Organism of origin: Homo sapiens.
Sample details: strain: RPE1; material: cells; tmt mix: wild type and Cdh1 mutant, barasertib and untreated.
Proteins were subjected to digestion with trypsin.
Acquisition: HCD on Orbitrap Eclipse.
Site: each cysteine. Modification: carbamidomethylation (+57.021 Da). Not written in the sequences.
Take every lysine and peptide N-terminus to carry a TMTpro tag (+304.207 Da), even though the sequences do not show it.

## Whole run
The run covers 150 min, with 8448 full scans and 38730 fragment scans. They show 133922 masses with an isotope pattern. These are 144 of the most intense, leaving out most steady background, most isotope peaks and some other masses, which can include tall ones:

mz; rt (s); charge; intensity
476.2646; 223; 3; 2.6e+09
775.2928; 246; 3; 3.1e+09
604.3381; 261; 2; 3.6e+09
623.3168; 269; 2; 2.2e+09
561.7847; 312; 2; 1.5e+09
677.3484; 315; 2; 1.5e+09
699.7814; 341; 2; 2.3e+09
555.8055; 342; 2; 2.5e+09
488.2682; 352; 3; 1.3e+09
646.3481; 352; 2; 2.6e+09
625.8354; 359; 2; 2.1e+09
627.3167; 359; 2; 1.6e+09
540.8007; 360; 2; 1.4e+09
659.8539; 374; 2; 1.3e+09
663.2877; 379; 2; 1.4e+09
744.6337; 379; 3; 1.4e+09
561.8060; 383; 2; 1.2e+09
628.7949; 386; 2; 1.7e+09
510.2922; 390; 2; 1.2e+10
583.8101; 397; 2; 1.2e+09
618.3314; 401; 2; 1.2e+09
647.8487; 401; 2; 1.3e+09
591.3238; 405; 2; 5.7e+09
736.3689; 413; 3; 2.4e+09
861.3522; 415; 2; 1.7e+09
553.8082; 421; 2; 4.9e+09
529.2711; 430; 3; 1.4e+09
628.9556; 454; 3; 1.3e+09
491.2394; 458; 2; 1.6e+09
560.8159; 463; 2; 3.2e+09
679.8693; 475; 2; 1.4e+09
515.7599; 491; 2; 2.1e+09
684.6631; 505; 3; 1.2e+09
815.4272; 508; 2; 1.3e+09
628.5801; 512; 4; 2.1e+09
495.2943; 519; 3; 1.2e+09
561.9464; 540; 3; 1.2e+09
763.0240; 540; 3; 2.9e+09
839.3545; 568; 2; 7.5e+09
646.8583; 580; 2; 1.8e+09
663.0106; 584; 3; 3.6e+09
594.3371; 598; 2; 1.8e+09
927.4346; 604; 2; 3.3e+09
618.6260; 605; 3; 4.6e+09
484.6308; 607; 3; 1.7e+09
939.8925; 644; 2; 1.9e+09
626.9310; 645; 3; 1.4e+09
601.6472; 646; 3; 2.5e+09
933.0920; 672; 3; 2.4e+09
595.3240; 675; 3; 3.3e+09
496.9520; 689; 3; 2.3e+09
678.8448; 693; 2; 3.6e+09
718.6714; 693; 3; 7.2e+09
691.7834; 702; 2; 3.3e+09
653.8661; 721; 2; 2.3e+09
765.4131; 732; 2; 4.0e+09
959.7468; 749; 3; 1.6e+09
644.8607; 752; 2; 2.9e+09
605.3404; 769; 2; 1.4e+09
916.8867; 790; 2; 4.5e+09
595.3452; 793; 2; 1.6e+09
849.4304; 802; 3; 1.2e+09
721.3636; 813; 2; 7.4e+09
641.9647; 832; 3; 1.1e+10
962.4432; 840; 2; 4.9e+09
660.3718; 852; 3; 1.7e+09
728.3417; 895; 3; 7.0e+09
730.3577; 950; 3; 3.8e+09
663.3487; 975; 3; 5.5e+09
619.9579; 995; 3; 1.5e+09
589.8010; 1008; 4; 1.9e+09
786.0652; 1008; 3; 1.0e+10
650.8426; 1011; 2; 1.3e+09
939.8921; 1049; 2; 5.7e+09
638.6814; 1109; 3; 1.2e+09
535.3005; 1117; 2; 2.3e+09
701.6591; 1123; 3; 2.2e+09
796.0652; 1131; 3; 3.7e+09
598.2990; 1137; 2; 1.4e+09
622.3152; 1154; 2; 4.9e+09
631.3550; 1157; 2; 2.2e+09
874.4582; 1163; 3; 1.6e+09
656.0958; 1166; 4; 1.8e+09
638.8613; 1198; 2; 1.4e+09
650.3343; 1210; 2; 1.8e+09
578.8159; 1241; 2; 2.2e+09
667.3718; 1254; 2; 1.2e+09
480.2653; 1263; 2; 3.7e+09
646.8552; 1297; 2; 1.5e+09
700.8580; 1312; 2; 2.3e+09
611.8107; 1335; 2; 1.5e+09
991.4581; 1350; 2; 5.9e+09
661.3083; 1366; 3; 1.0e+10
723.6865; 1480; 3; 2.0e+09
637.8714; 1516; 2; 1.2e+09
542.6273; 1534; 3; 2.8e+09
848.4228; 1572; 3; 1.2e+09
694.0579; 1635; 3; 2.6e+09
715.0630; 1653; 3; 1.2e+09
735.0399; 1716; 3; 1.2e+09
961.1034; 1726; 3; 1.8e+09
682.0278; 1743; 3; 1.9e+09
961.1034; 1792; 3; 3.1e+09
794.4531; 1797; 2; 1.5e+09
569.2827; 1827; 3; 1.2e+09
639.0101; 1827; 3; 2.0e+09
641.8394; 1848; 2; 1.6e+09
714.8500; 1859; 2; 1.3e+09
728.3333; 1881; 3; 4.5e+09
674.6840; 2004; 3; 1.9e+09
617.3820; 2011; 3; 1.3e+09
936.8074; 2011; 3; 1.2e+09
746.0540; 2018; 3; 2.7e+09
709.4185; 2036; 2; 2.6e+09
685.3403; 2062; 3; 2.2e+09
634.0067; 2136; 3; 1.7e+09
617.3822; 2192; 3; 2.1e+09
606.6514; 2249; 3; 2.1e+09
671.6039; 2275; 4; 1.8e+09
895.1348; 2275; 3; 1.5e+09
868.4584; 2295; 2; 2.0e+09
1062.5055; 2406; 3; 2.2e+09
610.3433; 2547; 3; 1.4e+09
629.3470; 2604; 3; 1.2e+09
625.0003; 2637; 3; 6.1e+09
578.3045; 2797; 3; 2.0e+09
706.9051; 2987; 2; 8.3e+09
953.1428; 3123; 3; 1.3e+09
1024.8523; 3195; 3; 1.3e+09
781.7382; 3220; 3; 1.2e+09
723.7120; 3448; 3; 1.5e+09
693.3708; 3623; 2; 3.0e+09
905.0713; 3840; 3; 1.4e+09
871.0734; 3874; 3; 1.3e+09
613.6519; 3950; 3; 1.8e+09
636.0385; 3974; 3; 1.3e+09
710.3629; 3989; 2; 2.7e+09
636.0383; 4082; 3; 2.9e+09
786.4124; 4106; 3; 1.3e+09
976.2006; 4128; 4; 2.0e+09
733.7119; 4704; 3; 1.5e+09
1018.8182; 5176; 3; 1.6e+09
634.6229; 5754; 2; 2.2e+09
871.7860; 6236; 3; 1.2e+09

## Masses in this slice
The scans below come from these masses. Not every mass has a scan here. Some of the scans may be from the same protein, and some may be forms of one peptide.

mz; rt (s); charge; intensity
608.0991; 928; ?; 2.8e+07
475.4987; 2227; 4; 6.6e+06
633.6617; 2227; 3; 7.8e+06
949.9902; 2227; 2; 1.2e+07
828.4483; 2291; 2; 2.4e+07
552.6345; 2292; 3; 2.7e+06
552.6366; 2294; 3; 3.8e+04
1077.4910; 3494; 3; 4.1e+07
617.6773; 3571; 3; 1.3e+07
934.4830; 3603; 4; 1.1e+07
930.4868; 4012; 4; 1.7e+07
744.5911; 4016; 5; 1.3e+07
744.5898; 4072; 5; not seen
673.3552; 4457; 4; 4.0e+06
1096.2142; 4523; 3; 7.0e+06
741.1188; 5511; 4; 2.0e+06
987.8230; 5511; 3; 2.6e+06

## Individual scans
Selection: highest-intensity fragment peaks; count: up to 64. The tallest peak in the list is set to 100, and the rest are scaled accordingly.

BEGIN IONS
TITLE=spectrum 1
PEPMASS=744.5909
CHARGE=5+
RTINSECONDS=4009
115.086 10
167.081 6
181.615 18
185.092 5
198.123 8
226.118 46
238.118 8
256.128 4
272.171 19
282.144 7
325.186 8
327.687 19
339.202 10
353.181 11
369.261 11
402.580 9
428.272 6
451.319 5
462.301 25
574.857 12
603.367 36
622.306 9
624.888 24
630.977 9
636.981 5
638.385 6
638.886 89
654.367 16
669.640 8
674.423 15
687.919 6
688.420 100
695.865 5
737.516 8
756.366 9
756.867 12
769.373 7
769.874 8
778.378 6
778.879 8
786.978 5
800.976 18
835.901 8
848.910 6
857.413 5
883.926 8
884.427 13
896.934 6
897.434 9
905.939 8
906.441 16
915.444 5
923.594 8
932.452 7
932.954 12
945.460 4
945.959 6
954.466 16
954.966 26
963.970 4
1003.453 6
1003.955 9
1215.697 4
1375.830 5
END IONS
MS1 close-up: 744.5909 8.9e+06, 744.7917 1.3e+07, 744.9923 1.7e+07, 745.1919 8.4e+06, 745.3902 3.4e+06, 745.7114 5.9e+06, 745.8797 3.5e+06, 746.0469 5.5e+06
Possible sequences: {"KWPQGAVPQLPPSAPATSEMTTT(ph)PERPR": "low", "KWPQGAVPQLPPSAPATS(ph)EMTTTPERPR": "very low", "KWPQGAVPQLPPSAPATSEMTT(ph)TPERPR": "very low", "KWPQGAVPQLPPSAPATSEMT(ph)TTPERPR": "very low"}
Source protein: Multifunctional protein CAD (CAD, P27708)
Ion assignments (first sequence): 688.420 is b7^2, 638.886 is b6^2, 226.118 is internal-PQ, 603.367 is b5^2, 954.966 is y18-H3PO4^2+i, 462.301 is b2^2, 327.687 is y5^2, 272.171 is y2, 800.976 is b9^2, 954.466 is y18-H3PO4^2, 906.441 is y17-H3PO4^2+i, 654.367 is y5, 574.857 is b4^2, 353.181 is internal-PPSA, 369.261 is b1^2, 339.202 is internal-PQL, 1003.955 is y18^2+i, 778.879 is y14-H3PO4^2+i, 905.939 is y17-H3PO4^2, 923.594 is b2, 737.516 is b1, 238.118 is internal-PSA-H2O, 198.123 is internal-PQ-CO, 325.186 is internal-VPQ, 282.144 is internal-PPS, 167.081 is internal-PS-H2O, 428.272 is y3, 1003.453 is y18^2, 778.378 is y14-H3PO4^2, 1375.830 is b7, 857.413 is y16-H3PO4^2, 185.092 is internal-PS, 256.128 is internal-PSA

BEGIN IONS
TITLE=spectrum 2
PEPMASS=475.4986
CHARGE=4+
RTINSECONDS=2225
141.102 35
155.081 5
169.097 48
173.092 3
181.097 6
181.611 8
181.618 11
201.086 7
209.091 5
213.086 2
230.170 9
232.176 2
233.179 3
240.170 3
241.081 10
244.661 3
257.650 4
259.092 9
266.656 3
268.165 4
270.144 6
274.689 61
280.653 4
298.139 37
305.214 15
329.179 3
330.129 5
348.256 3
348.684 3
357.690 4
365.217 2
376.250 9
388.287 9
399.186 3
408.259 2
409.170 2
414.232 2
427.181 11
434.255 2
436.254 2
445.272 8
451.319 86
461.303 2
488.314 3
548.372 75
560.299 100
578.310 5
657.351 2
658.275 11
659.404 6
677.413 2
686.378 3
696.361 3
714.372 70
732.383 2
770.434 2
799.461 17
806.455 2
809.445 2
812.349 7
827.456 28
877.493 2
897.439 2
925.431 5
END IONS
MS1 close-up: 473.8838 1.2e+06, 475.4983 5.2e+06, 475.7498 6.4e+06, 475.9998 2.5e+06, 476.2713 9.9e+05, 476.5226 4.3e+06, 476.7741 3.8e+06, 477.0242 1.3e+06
Possible sequences: {"AS(ph)DPGLPAEEPK": "high"}
Source protein: Multifunctional protein CAD (CAD, P27708)
Ion assignments: 560.299 is b3-H3PO4, 451.319 is y1, 548.372 is y2, 714.372 is b5-H3PO4, 274.689 is y2^2, 169.097 is internal-PA, 298.139 is internal-PAE, 141.102 is internal-PA-CO, 827.456 is b6-H3PO4, 305.214 is whole tag, 658.275 is b3, 427.181 is internal-PAEE, 241.081 is internal-EE-H2O, 376.250 is b1, 259.092 is internal-EE, 445.272 is b2-H3PO4, 201.086 is internal-AE, 812.349 is b5, 659.404 is y3-H2O, 330.129 is internal-AEE, 155.081 is internal-PG, 925.431 is b6, 268.165 is internal-PGL, 348.256 is a1, 173.092 is internal-AE-CO, 677.413 is y3, 806.455 is y4, 897.439 is a6, 657.351 is b4-H3PO4, 436.254 is internal-PGLPA, 365.217 is internal-PGLP, 213.086 is internal-DP, 877.493 is y5

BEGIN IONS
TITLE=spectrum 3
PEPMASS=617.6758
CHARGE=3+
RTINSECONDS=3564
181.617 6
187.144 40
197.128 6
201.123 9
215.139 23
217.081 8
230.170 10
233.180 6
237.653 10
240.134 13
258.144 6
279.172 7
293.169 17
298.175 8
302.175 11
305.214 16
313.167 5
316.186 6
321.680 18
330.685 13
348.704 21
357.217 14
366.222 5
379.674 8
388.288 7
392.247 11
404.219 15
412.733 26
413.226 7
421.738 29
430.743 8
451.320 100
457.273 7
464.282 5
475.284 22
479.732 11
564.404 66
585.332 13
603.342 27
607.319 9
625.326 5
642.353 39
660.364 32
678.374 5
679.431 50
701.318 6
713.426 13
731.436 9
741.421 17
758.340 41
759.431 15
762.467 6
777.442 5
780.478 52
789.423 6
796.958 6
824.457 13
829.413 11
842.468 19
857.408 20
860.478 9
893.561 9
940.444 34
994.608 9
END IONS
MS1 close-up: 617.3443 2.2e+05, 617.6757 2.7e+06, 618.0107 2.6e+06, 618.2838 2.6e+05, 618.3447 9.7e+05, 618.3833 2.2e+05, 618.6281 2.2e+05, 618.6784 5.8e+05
Possible sequences: {"ST(ph)QGVTLTDLK": "fairly high", "S(ph)TQGVTLTDLK": "very low"}
Source protein: Protein phosphatase 1 regulatory subunit 12C (PPP1R12C, Q9BZL4)
Ion assignments (first sequence): 451.320 is y1, 564.404 is y2, 780.478 is y4, 679.431 is y3, 758.340 is b4, 187.144 is internal-TL-CO, 940.444 is b6-H2O, 660.364 is b4-H3PO4, 603.342 is b3-H3PO4, 215.139 is internal-TL, 475.284 is b2-H3PO4, 857.408 is b5, 305.214 is whole tag, 759.431 is b5-H3PO4, 240.134 is internal-GVT-H2O, 392.247 is b1, 829.413 is a5, 893.561 is y5, 994.608 is y6, 201.123 is internal-VT, 860.478 is b6-H3PO4, 217.081 is internal-TD, 298.175 is internal-TLT-H2O, 316.186 is internal-TLT, 701.318 is b3, 197.128 is internal-TL-H2O, 258.144 is internal-GVT, 762.467 is y4-H2O

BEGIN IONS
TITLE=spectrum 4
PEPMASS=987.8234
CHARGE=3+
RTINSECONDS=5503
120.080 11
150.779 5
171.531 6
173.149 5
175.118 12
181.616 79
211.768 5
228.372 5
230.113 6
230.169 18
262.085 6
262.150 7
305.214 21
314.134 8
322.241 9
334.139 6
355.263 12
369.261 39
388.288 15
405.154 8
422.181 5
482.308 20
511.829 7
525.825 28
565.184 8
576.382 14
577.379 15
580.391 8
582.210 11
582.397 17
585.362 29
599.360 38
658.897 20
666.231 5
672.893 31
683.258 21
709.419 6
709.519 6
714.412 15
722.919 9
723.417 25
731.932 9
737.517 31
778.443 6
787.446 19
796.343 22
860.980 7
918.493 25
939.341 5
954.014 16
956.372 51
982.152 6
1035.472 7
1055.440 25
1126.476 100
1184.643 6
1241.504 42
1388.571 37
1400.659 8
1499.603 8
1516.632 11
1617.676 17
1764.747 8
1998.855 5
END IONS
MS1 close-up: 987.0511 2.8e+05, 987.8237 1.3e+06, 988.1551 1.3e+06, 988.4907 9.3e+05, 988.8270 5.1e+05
Possible sequences: {"KPESFFTQFDAVCLTCCSR": "high"}
Source protein: SUMO-activating enzyme subunit 1 (SAE1, Q9UBE0)
Ion assignments: 1126.476 is y9, 956.372 is y7, 1241.504 is y10, 369.261 is b1^2, 599.360 is b5^2, 1388.571 is y11, 672.893 is b6^2, 737.517 is b1, 525.825 is b4^2, 1055.440 is y8, 723.417 is b7^2, 918.493 is b10^2, 796.343 is y6, 683.258 is y5, 305.214 is whole tag, 482.308 is b3^2, 787.446 is b8^2, 1617.676 is y13, 954.014 is b11^2, 714.412 is b7-H2O^2, 175.118 is y1, 120.080 is immonium F, 1516.632 is y12, 582.210 is y4, 1764.747 is y14, 405.154 is y3-NH3, 565.184 is y4-NH3, 1499.603 is y12-NH3, 314.134 is internal-PES, 860.980 is b9^2, 262.150 is y2, 230.113 is internal-TQ, 334.139 is internal-FDA, 778.443 is b8-H2O^2, 982.152 is precursor-NH3^3, 709.519 is a1, 262.085 is internal-TC, 939.341 is y7-NH3, 422.181 is y3, 1998.855 is y16, 666.231 is y5-NH3

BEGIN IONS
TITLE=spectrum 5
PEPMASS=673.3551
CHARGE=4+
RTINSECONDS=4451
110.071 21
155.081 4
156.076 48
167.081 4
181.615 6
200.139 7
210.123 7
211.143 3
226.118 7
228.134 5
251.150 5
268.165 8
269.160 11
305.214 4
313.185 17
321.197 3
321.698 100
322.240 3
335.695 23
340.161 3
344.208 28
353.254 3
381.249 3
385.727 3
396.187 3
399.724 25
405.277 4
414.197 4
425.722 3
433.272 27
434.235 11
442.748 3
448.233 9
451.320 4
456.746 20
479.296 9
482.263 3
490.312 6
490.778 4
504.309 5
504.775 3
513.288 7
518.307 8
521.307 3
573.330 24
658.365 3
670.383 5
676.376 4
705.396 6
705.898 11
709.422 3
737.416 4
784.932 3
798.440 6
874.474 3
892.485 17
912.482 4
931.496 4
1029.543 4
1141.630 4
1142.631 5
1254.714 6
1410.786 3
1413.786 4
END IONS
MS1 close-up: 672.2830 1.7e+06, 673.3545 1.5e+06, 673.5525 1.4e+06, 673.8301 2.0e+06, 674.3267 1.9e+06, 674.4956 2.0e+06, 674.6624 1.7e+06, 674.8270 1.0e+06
Possible sequences: {"QAS(ph)PQNLGTPGLLHPQTSPLLH": "high"}
Source protein: Multifunctional protein CAD (CAD, P27708)
Ion assignments: 156.076 is y1, 433.272 is b1, 573.330 is b3-H3PO4, 110.071 is immonium H, 892.485 is y8, 269.160 is y2, 479.296 is y4, 518.307 is internal-PGLLH, 268.165 is internal-PGL, 798.440 is b5-H3PO4, 705.396 is y13^2, 504.309 is b2, 251.150 is y2-H2O, 1142.631 is y10, 670.383 is b4-H3PO4, 305.214 is whole tag, 405.277 is a1, 1029.543 is y9, 912.482 is b6-H3PO4, 414.197 is internal-PQTS, 874.474 is y8-H2O, 381.249 is internal-PGLL, 340.161 is internal-PQN

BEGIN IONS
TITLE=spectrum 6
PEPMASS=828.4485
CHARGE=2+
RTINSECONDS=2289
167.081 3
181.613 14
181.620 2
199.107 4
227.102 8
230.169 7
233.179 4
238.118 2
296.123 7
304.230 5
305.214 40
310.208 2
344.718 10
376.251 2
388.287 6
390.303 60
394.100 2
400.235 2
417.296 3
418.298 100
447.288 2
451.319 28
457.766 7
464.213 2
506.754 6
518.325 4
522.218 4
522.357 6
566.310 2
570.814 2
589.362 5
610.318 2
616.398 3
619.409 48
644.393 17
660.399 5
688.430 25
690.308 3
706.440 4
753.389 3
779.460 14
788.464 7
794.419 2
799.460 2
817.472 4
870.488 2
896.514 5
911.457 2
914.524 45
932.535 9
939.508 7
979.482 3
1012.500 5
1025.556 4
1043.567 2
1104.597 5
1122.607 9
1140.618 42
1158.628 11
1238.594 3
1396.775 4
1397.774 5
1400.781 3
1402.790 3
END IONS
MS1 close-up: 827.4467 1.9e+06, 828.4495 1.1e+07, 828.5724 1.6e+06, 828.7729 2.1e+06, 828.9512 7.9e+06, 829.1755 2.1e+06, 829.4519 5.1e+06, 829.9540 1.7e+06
Possible sequences: {"IPEPES(ph)PAK": "high"}
Source protein: Protein phosphatase 1 regulatory subunit 12C (PPP1R12C, Q9BZL4)
Ion assignments: 418.298 is b1, 390.303 is a1, 619.409 is y3, 914.524 is y6-H3PO4, 1140.618 is y8-H3PO4, 305.214 is whole tag, 451.319 is y1, 688.430 is y4-H3PO4, 644.393 is b3, 779.460 is precursor-H3PO4^2, 344.718 is y4-H3PO4^2, 227.102 is internal-PE, 939.508 is b6-H3PO4, 457.766 is y6-H3PO4^2, 522.357 is y2, 506.754 is y6^2, 1012.500 is y6, 817.472 is y5-H3PO4, 199.107 is internal-PE-CO, 1238.594 is y8, 616.398 is a3, 394.100 is internal-PES(ph), 1043.567 is y7-H3PO4, 870.488 is b5, 570.814 is y8-H3PO4^2

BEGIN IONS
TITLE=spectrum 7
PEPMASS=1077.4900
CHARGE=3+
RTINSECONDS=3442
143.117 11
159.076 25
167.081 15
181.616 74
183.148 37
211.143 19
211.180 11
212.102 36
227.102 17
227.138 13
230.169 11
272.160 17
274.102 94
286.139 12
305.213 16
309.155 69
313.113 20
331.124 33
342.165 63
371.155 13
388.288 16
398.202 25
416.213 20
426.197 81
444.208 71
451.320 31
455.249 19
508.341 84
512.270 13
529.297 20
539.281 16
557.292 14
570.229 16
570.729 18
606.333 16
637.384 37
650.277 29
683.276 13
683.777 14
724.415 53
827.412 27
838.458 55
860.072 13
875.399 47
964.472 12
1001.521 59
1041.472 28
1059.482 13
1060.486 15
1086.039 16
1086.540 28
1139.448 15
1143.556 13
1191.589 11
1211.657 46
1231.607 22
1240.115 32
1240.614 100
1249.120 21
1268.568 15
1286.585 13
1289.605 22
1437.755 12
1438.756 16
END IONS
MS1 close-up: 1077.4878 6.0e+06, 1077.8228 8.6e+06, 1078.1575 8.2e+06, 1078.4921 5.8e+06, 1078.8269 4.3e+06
Possible sequences: no confident match

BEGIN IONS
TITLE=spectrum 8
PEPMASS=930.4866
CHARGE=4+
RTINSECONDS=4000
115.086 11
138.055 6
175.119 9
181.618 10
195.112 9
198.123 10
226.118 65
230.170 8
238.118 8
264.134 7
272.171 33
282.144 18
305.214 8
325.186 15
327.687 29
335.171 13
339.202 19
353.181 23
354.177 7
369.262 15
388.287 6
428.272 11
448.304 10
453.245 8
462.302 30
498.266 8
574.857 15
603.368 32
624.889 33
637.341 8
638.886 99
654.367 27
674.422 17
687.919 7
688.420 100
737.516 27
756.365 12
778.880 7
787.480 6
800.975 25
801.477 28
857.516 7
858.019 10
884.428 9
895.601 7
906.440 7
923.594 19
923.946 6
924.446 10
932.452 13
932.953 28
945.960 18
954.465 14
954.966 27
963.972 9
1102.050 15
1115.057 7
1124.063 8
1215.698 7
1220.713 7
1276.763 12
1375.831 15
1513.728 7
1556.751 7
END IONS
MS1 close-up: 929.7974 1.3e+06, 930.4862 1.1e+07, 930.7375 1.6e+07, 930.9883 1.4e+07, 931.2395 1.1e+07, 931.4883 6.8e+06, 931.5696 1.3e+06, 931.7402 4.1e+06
Possible sequences: {"KWPQGAVPQLPPSAPATSEMTTT(ph)PERPR": "low", "KWPQGAVPQLPPS(ph)APATSEMTTTPERPR": "very low", "KWPQGAVPQLPPSAPATS(ph)EMTTTPERPR": "very low", "KWPQGAVPQLPPSAPATSEMTT(ph)TPERPR": "very low"}
Source protein: Multifunctional protein CAD (CAD, P27708), if the peptide is right
Ion assignments (first sequence): 688.420 is b7^2, 638.886 is b6^2, 226.118 is internal-PQ, 272.171 is y2, 603.368 is b5^2, 462.302 is b2^2, 327.687 is y5^2, 801.477 is b9^2+i, 654.367 is y5, 954.966 is y18-H3PO4^2+i, 737.516 is b1, 800.975 is b9^2, 353.181 is internal-PPSA, 923.594 is b2, 339.202 is internal-PQL, 282.144 is internal-PPS, 369.262 is b1^2, 1375.831 is b7, 325.186 is internal-VPQ, 574.857 is b4^2, 954.465 is y18-H3PO4^2, 1276.763 is b6, 428.272 is y3, 198.123 is internal-PQ-CO, 858.019 is b10^2+i, 175.119 is y1, 195.112 is internal-PP, 305.214 is whole tag, 637.341 is y5-NH3, 453.245 is internal-PQGAV, 264.134 is internal-PPS-H2O, 857.516 is b10^2, 895.601 is a2, 354.177 is internal-PQGA

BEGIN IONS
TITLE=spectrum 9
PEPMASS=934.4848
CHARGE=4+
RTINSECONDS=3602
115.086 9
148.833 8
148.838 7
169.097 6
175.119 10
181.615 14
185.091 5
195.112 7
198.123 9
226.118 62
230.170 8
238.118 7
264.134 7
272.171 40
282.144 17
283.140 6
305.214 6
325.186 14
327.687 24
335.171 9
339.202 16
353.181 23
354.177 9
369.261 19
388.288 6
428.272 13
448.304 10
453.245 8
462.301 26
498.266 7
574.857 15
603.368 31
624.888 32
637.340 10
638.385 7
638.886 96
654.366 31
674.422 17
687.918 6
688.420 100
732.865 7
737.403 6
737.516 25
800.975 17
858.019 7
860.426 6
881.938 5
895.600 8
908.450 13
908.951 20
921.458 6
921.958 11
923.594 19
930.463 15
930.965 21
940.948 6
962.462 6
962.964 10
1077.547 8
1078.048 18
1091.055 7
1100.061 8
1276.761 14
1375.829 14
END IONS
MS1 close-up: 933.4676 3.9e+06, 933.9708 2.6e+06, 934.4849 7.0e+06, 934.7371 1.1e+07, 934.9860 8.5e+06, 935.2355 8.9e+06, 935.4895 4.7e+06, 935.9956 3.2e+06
Possible sequences: {"KWPQGAVPQLPPSAPATSEM(ox)TTT(ph)PERPR": "medium"}
Source protein: Multifunctional protein CAD (CAD, P27708), if the peptide is right
Ion assignments: 688.420 is b7^2, 638.886 is b6^2, 226.118 is internal-PQ, 272.171 is y2, 654.366 is y5, 603.368 is b5^2, 462.301 is b2^2, 737.516 is b1, 327.687 is y5^2, 353.181 is internal-PPSA, 923.594 is b2, 369.261 is b1^2, 800.975 is b9^2, 282.144 is internal-PPS, 339.202 is internal-PQL, 574.857 is b4^2, 1375.829 is b7, 325.186 is internal-VPQ, 1276.761 is b6, 428.272 is y3, 175.119 is y1, 962.964 is y18-H3PO4^2+i, 637.340 is y5-NH3, 354.177 is internal-PQGA, 198.123 is internal-PQ-CO, 453.245 is internal-PQGAV, 895.600 is a2, 264.134 is internal-PPS-H2O, 195.112 is internal-PP, 305.214 is whole tag, 283.140 is internal-PQG, 962.462 is y18-H3PO4^2, 169.097 is internal-AP, 737.403 is y6-H3PO4, 185.091 is internal-PS

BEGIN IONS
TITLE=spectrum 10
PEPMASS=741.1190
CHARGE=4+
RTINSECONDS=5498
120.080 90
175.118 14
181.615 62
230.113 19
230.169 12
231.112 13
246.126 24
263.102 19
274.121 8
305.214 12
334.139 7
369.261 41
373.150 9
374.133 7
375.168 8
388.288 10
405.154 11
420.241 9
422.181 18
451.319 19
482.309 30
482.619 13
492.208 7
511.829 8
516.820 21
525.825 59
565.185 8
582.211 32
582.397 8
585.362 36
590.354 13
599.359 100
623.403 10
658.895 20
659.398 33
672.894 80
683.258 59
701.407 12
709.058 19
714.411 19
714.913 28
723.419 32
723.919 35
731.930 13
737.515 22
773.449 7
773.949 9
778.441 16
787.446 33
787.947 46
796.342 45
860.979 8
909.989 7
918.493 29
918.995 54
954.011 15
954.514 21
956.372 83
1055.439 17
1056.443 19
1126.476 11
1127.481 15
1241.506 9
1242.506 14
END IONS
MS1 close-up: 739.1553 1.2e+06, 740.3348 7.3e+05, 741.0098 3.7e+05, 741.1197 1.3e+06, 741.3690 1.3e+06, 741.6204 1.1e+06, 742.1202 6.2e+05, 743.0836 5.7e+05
Same neutral mass as scan 4, at another charge and at about the same time. Shared peaks include that scan's y3, y4, y5, y6, y7, y8, y9 and y10.
Possible sequences: {"KPESFFTQFDAVCLTCCSR": "high"}
Source protein: SUMO-activating enzyme subunit 1 (SAE1, Q9UBE0)
Ion assignments: 599.359 is b5^2, 120.080 is immonium F, 956.372 is y7, 672.894 is b6^2, 525.825 is b4^2, 683.258 is y5, 918.995 is b10^2+i, 787.947 is b8^2+i, 796.342 is y6, 369.261 is b1^2, 723.919 is b7^2+i, 787.446 is b8^2, 723.419 is b7^2, 582.211 is y4, 482.309 is b3^2, 918.493 is b10^2, 714.913 is b7-H2O^2+i, 246.126 is internal-CL-CO, 737.515 is b1, 954.514 is b11^2+i, 516.820 is b4-H2O^2, 714.411 is b7-H2O^2, 230.113 is internal-TQ, 1056.443 is y8+i, 263.102 is internal-FD, 422.181 is y3, 1055.439 is y8, 778.441 is b8-H2O^2, 1127.481 is y9+i, 954.011 is b11^2, 1242.506 is y10+i, 175.118 is y1, 590.354 is b5-H2O^2, 305.214 is whole tag, 405.154 is y3-NH3, 1126.476 is y9, 1241.506 is y10, 274.121 is internal-CL, 375.168 is internal-CLT, 565.185 is y4-NH3, 860.979 is b9^2, 492.208 is internal-TQFD, 334.139 is internal-FDA

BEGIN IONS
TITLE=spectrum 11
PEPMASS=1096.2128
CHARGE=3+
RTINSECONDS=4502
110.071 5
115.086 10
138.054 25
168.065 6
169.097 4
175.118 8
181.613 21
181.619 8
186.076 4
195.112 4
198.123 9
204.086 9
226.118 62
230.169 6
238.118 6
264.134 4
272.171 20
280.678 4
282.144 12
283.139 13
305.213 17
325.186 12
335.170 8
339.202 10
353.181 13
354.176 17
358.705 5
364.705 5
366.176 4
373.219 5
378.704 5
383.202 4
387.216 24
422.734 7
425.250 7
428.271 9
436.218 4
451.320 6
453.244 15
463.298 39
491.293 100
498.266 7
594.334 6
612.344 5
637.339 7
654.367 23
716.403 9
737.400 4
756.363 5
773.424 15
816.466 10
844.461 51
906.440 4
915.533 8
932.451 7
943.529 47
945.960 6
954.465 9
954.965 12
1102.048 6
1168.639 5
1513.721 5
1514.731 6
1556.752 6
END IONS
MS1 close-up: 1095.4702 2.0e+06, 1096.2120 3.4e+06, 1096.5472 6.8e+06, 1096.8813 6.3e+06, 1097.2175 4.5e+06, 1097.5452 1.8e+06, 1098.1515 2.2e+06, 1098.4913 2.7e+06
Possible sequences: {"WPQGAVPQLPPSAPATSEMTTT(ph)PERPR": "low", "WPQGAVPQLPPSAPATS(ph)EMTTTPERPR": "very low", "WPQGAVPQLPPS(ph)APATSEMTTTPERPR": "very low", "WPQGAVPQLPPSAPATSEMTT(ph)TPERPR": "very low"}
Source protein: Multifunctional protein CAD (CAD, P27708), if the peptide is right
Ion assignments (first sequence): 491.293 is b1, 226.118 is internal-PQ, 844.461 is b5, 943.529 is b6, 463.298 is a1, 654.367 is y5, 272.171 is y2, 305.213 is whole tag, 354.176 is internal-PQGA, 453.244 is internal-PQGAV, 773.424 is b4, 283.139 is internal-PQG, 353.181 is internal-PPSA, 325.186 is internal-VPQ, 282.144 is internal-PPS, 954.965 is y18-H3PO4^2+i, 816.466 is a5, 339.202 is internal-PQL, 428.271 is y3, 198.123 is internal-PQ-CO, 954.465 is y18-H3PO4^2, 716.403 is b3, 915.533 is a6, 175.118 is y1, 637.339 is y5-NH3, 1556.752 is b26^2, 1168.639 is b8, 195.112 is internal-PP, 264.134 is internal-PPS-H2O, 383.202 is internal-PER, 169.097 is internal-AP, 737.400 is y6-H3PO4

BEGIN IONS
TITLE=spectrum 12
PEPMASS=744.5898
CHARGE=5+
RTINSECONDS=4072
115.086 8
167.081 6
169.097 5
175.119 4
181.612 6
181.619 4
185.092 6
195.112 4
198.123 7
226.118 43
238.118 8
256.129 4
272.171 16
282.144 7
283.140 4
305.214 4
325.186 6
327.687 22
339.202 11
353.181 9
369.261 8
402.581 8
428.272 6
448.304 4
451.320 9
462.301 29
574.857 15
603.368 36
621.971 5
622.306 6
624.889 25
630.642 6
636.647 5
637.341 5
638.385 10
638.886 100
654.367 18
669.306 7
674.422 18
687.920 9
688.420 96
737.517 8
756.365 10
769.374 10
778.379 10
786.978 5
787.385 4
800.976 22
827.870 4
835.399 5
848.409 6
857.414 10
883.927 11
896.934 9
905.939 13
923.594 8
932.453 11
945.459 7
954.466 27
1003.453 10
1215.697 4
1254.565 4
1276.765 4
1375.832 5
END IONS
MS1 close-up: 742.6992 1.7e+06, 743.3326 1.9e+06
Possible sequences: {"KWPQGAVPQLPPSAPATSEMTTT(ph)PERPR": "low", "KWPQGAVPQLPPSAPATS(ph)EMTTTPERPR": "very low", "KWPQGAVPQLPPSAPATSEMT(ph)TTPERPR": "very low", "KWPQGAVPQLPPSAPATSEMTT(ph)TPERPR": "very low"}
Source protein: Multifunctional protein CAD (CAD, P27708)
Ion assignments (first sequence): 638.886 is b6^2, 688.420 is b7^2, 226.118 is internal-PQ, 603.368 is b5^2, 462.301 is b2^2, 954.466 is y18-H3PO4^2, 327.687 is y5^2, 800.976 is b9^2, 654.367 is y5, 272.171 is y2, 574.857 is b4^2, 905.939 is y17-H3PO4^2, 339.202 is internal-PQL, 778.379 is y14-H3PO4^2, 857.414 is y16-H3PO4^2, 1003.453 is y18^2, 353.181 is internal-PPSA, 923.594 is b2, 737.517 is b1, 238.118 is internal-PSA-H2O, 369.261 is b1^2, 198.123 is internal-PQ-CO, 282.144 is internal-PPS, 669.306 is y18^3, 167.081 is internal-PS-H2O, 185.092 is internal-PS, 428.272 is y3, 325.186 is internal-VPQ, 1375.832 is b7, 637.341 is y5-NH3, 169.097 is internal-AP, 256.129 is internal-PSA, 1276.765 is b6, 305.214 is whole tag, 195.112 is internal-PP, 175.119 is y1, 283.140 is internal-PQG

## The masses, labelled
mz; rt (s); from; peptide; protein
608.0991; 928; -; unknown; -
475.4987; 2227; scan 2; AS(ph)DPGLPAEEPK; CAD
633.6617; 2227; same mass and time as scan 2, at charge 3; AS(ph)DPGLPAEEPK; CAD
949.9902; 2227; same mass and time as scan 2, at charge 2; AS(ph)DPGLPAEEPK; CAD
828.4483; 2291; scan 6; IPEPES(ph)PAK; PPP1R12C
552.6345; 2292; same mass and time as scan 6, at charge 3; IPEPES(ph)PAK; PPP1R12C
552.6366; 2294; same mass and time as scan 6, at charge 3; IPEPES(ph)PAK; PPP1R12C
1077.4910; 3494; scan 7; unknown; -
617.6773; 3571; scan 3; ST(ph)QGVTLTDLK (site uncertain); PPP1R12C
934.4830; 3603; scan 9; KWPQGAVPQLPPSAPATSEM(ox)TTT(ph)PERPR (uncertain); CAD, if the peptide is right
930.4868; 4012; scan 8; KWPQGAVPQLPPSAPATSEMTTT(ph)PERPR (only a guess); CAD, if the peptide is right
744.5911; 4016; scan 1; KWPQGAVPQLPPSAPATSEMTTT(ph)PERPR (site uncertain); CAD
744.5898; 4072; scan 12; KWPQGAVPQLPPSAPATSEMTTT(ph)PERPR (site uncertain); CAD
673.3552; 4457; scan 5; QAS(ph)PQNLGTPGLLHPQTSPLLH; CAD
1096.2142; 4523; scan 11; WPQGAVPQLPPSAPATSEMTTT(ph)PERPR (uncertain); CAD, if the peptide is right
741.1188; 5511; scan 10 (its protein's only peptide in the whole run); KPESFFTQFDAVCLTCCSR; SAE1 (rests on one peptide)
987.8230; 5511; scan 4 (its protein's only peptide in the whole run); KPESFFTQFDAVCLTCCSR; SAE1 (rests on one peptide)

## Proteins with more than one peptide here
- Scans 1, 2, 5 and 12: 3 peptides of Multifunctional protein CAD (CAD, P27708). These scans cover residues 1811-1838, 1858-1869 and 1898-1919 of its 2225 residues. Scans 8, 9 and 11 may belong here too.
- Scans 3 and 6: 2 peptides of Protein phosphatase 1 regulatory subunit 12C (PPP1R12C, Q9BZL4). These scans cover residues 504-512 and 559-569 of its 782 residues.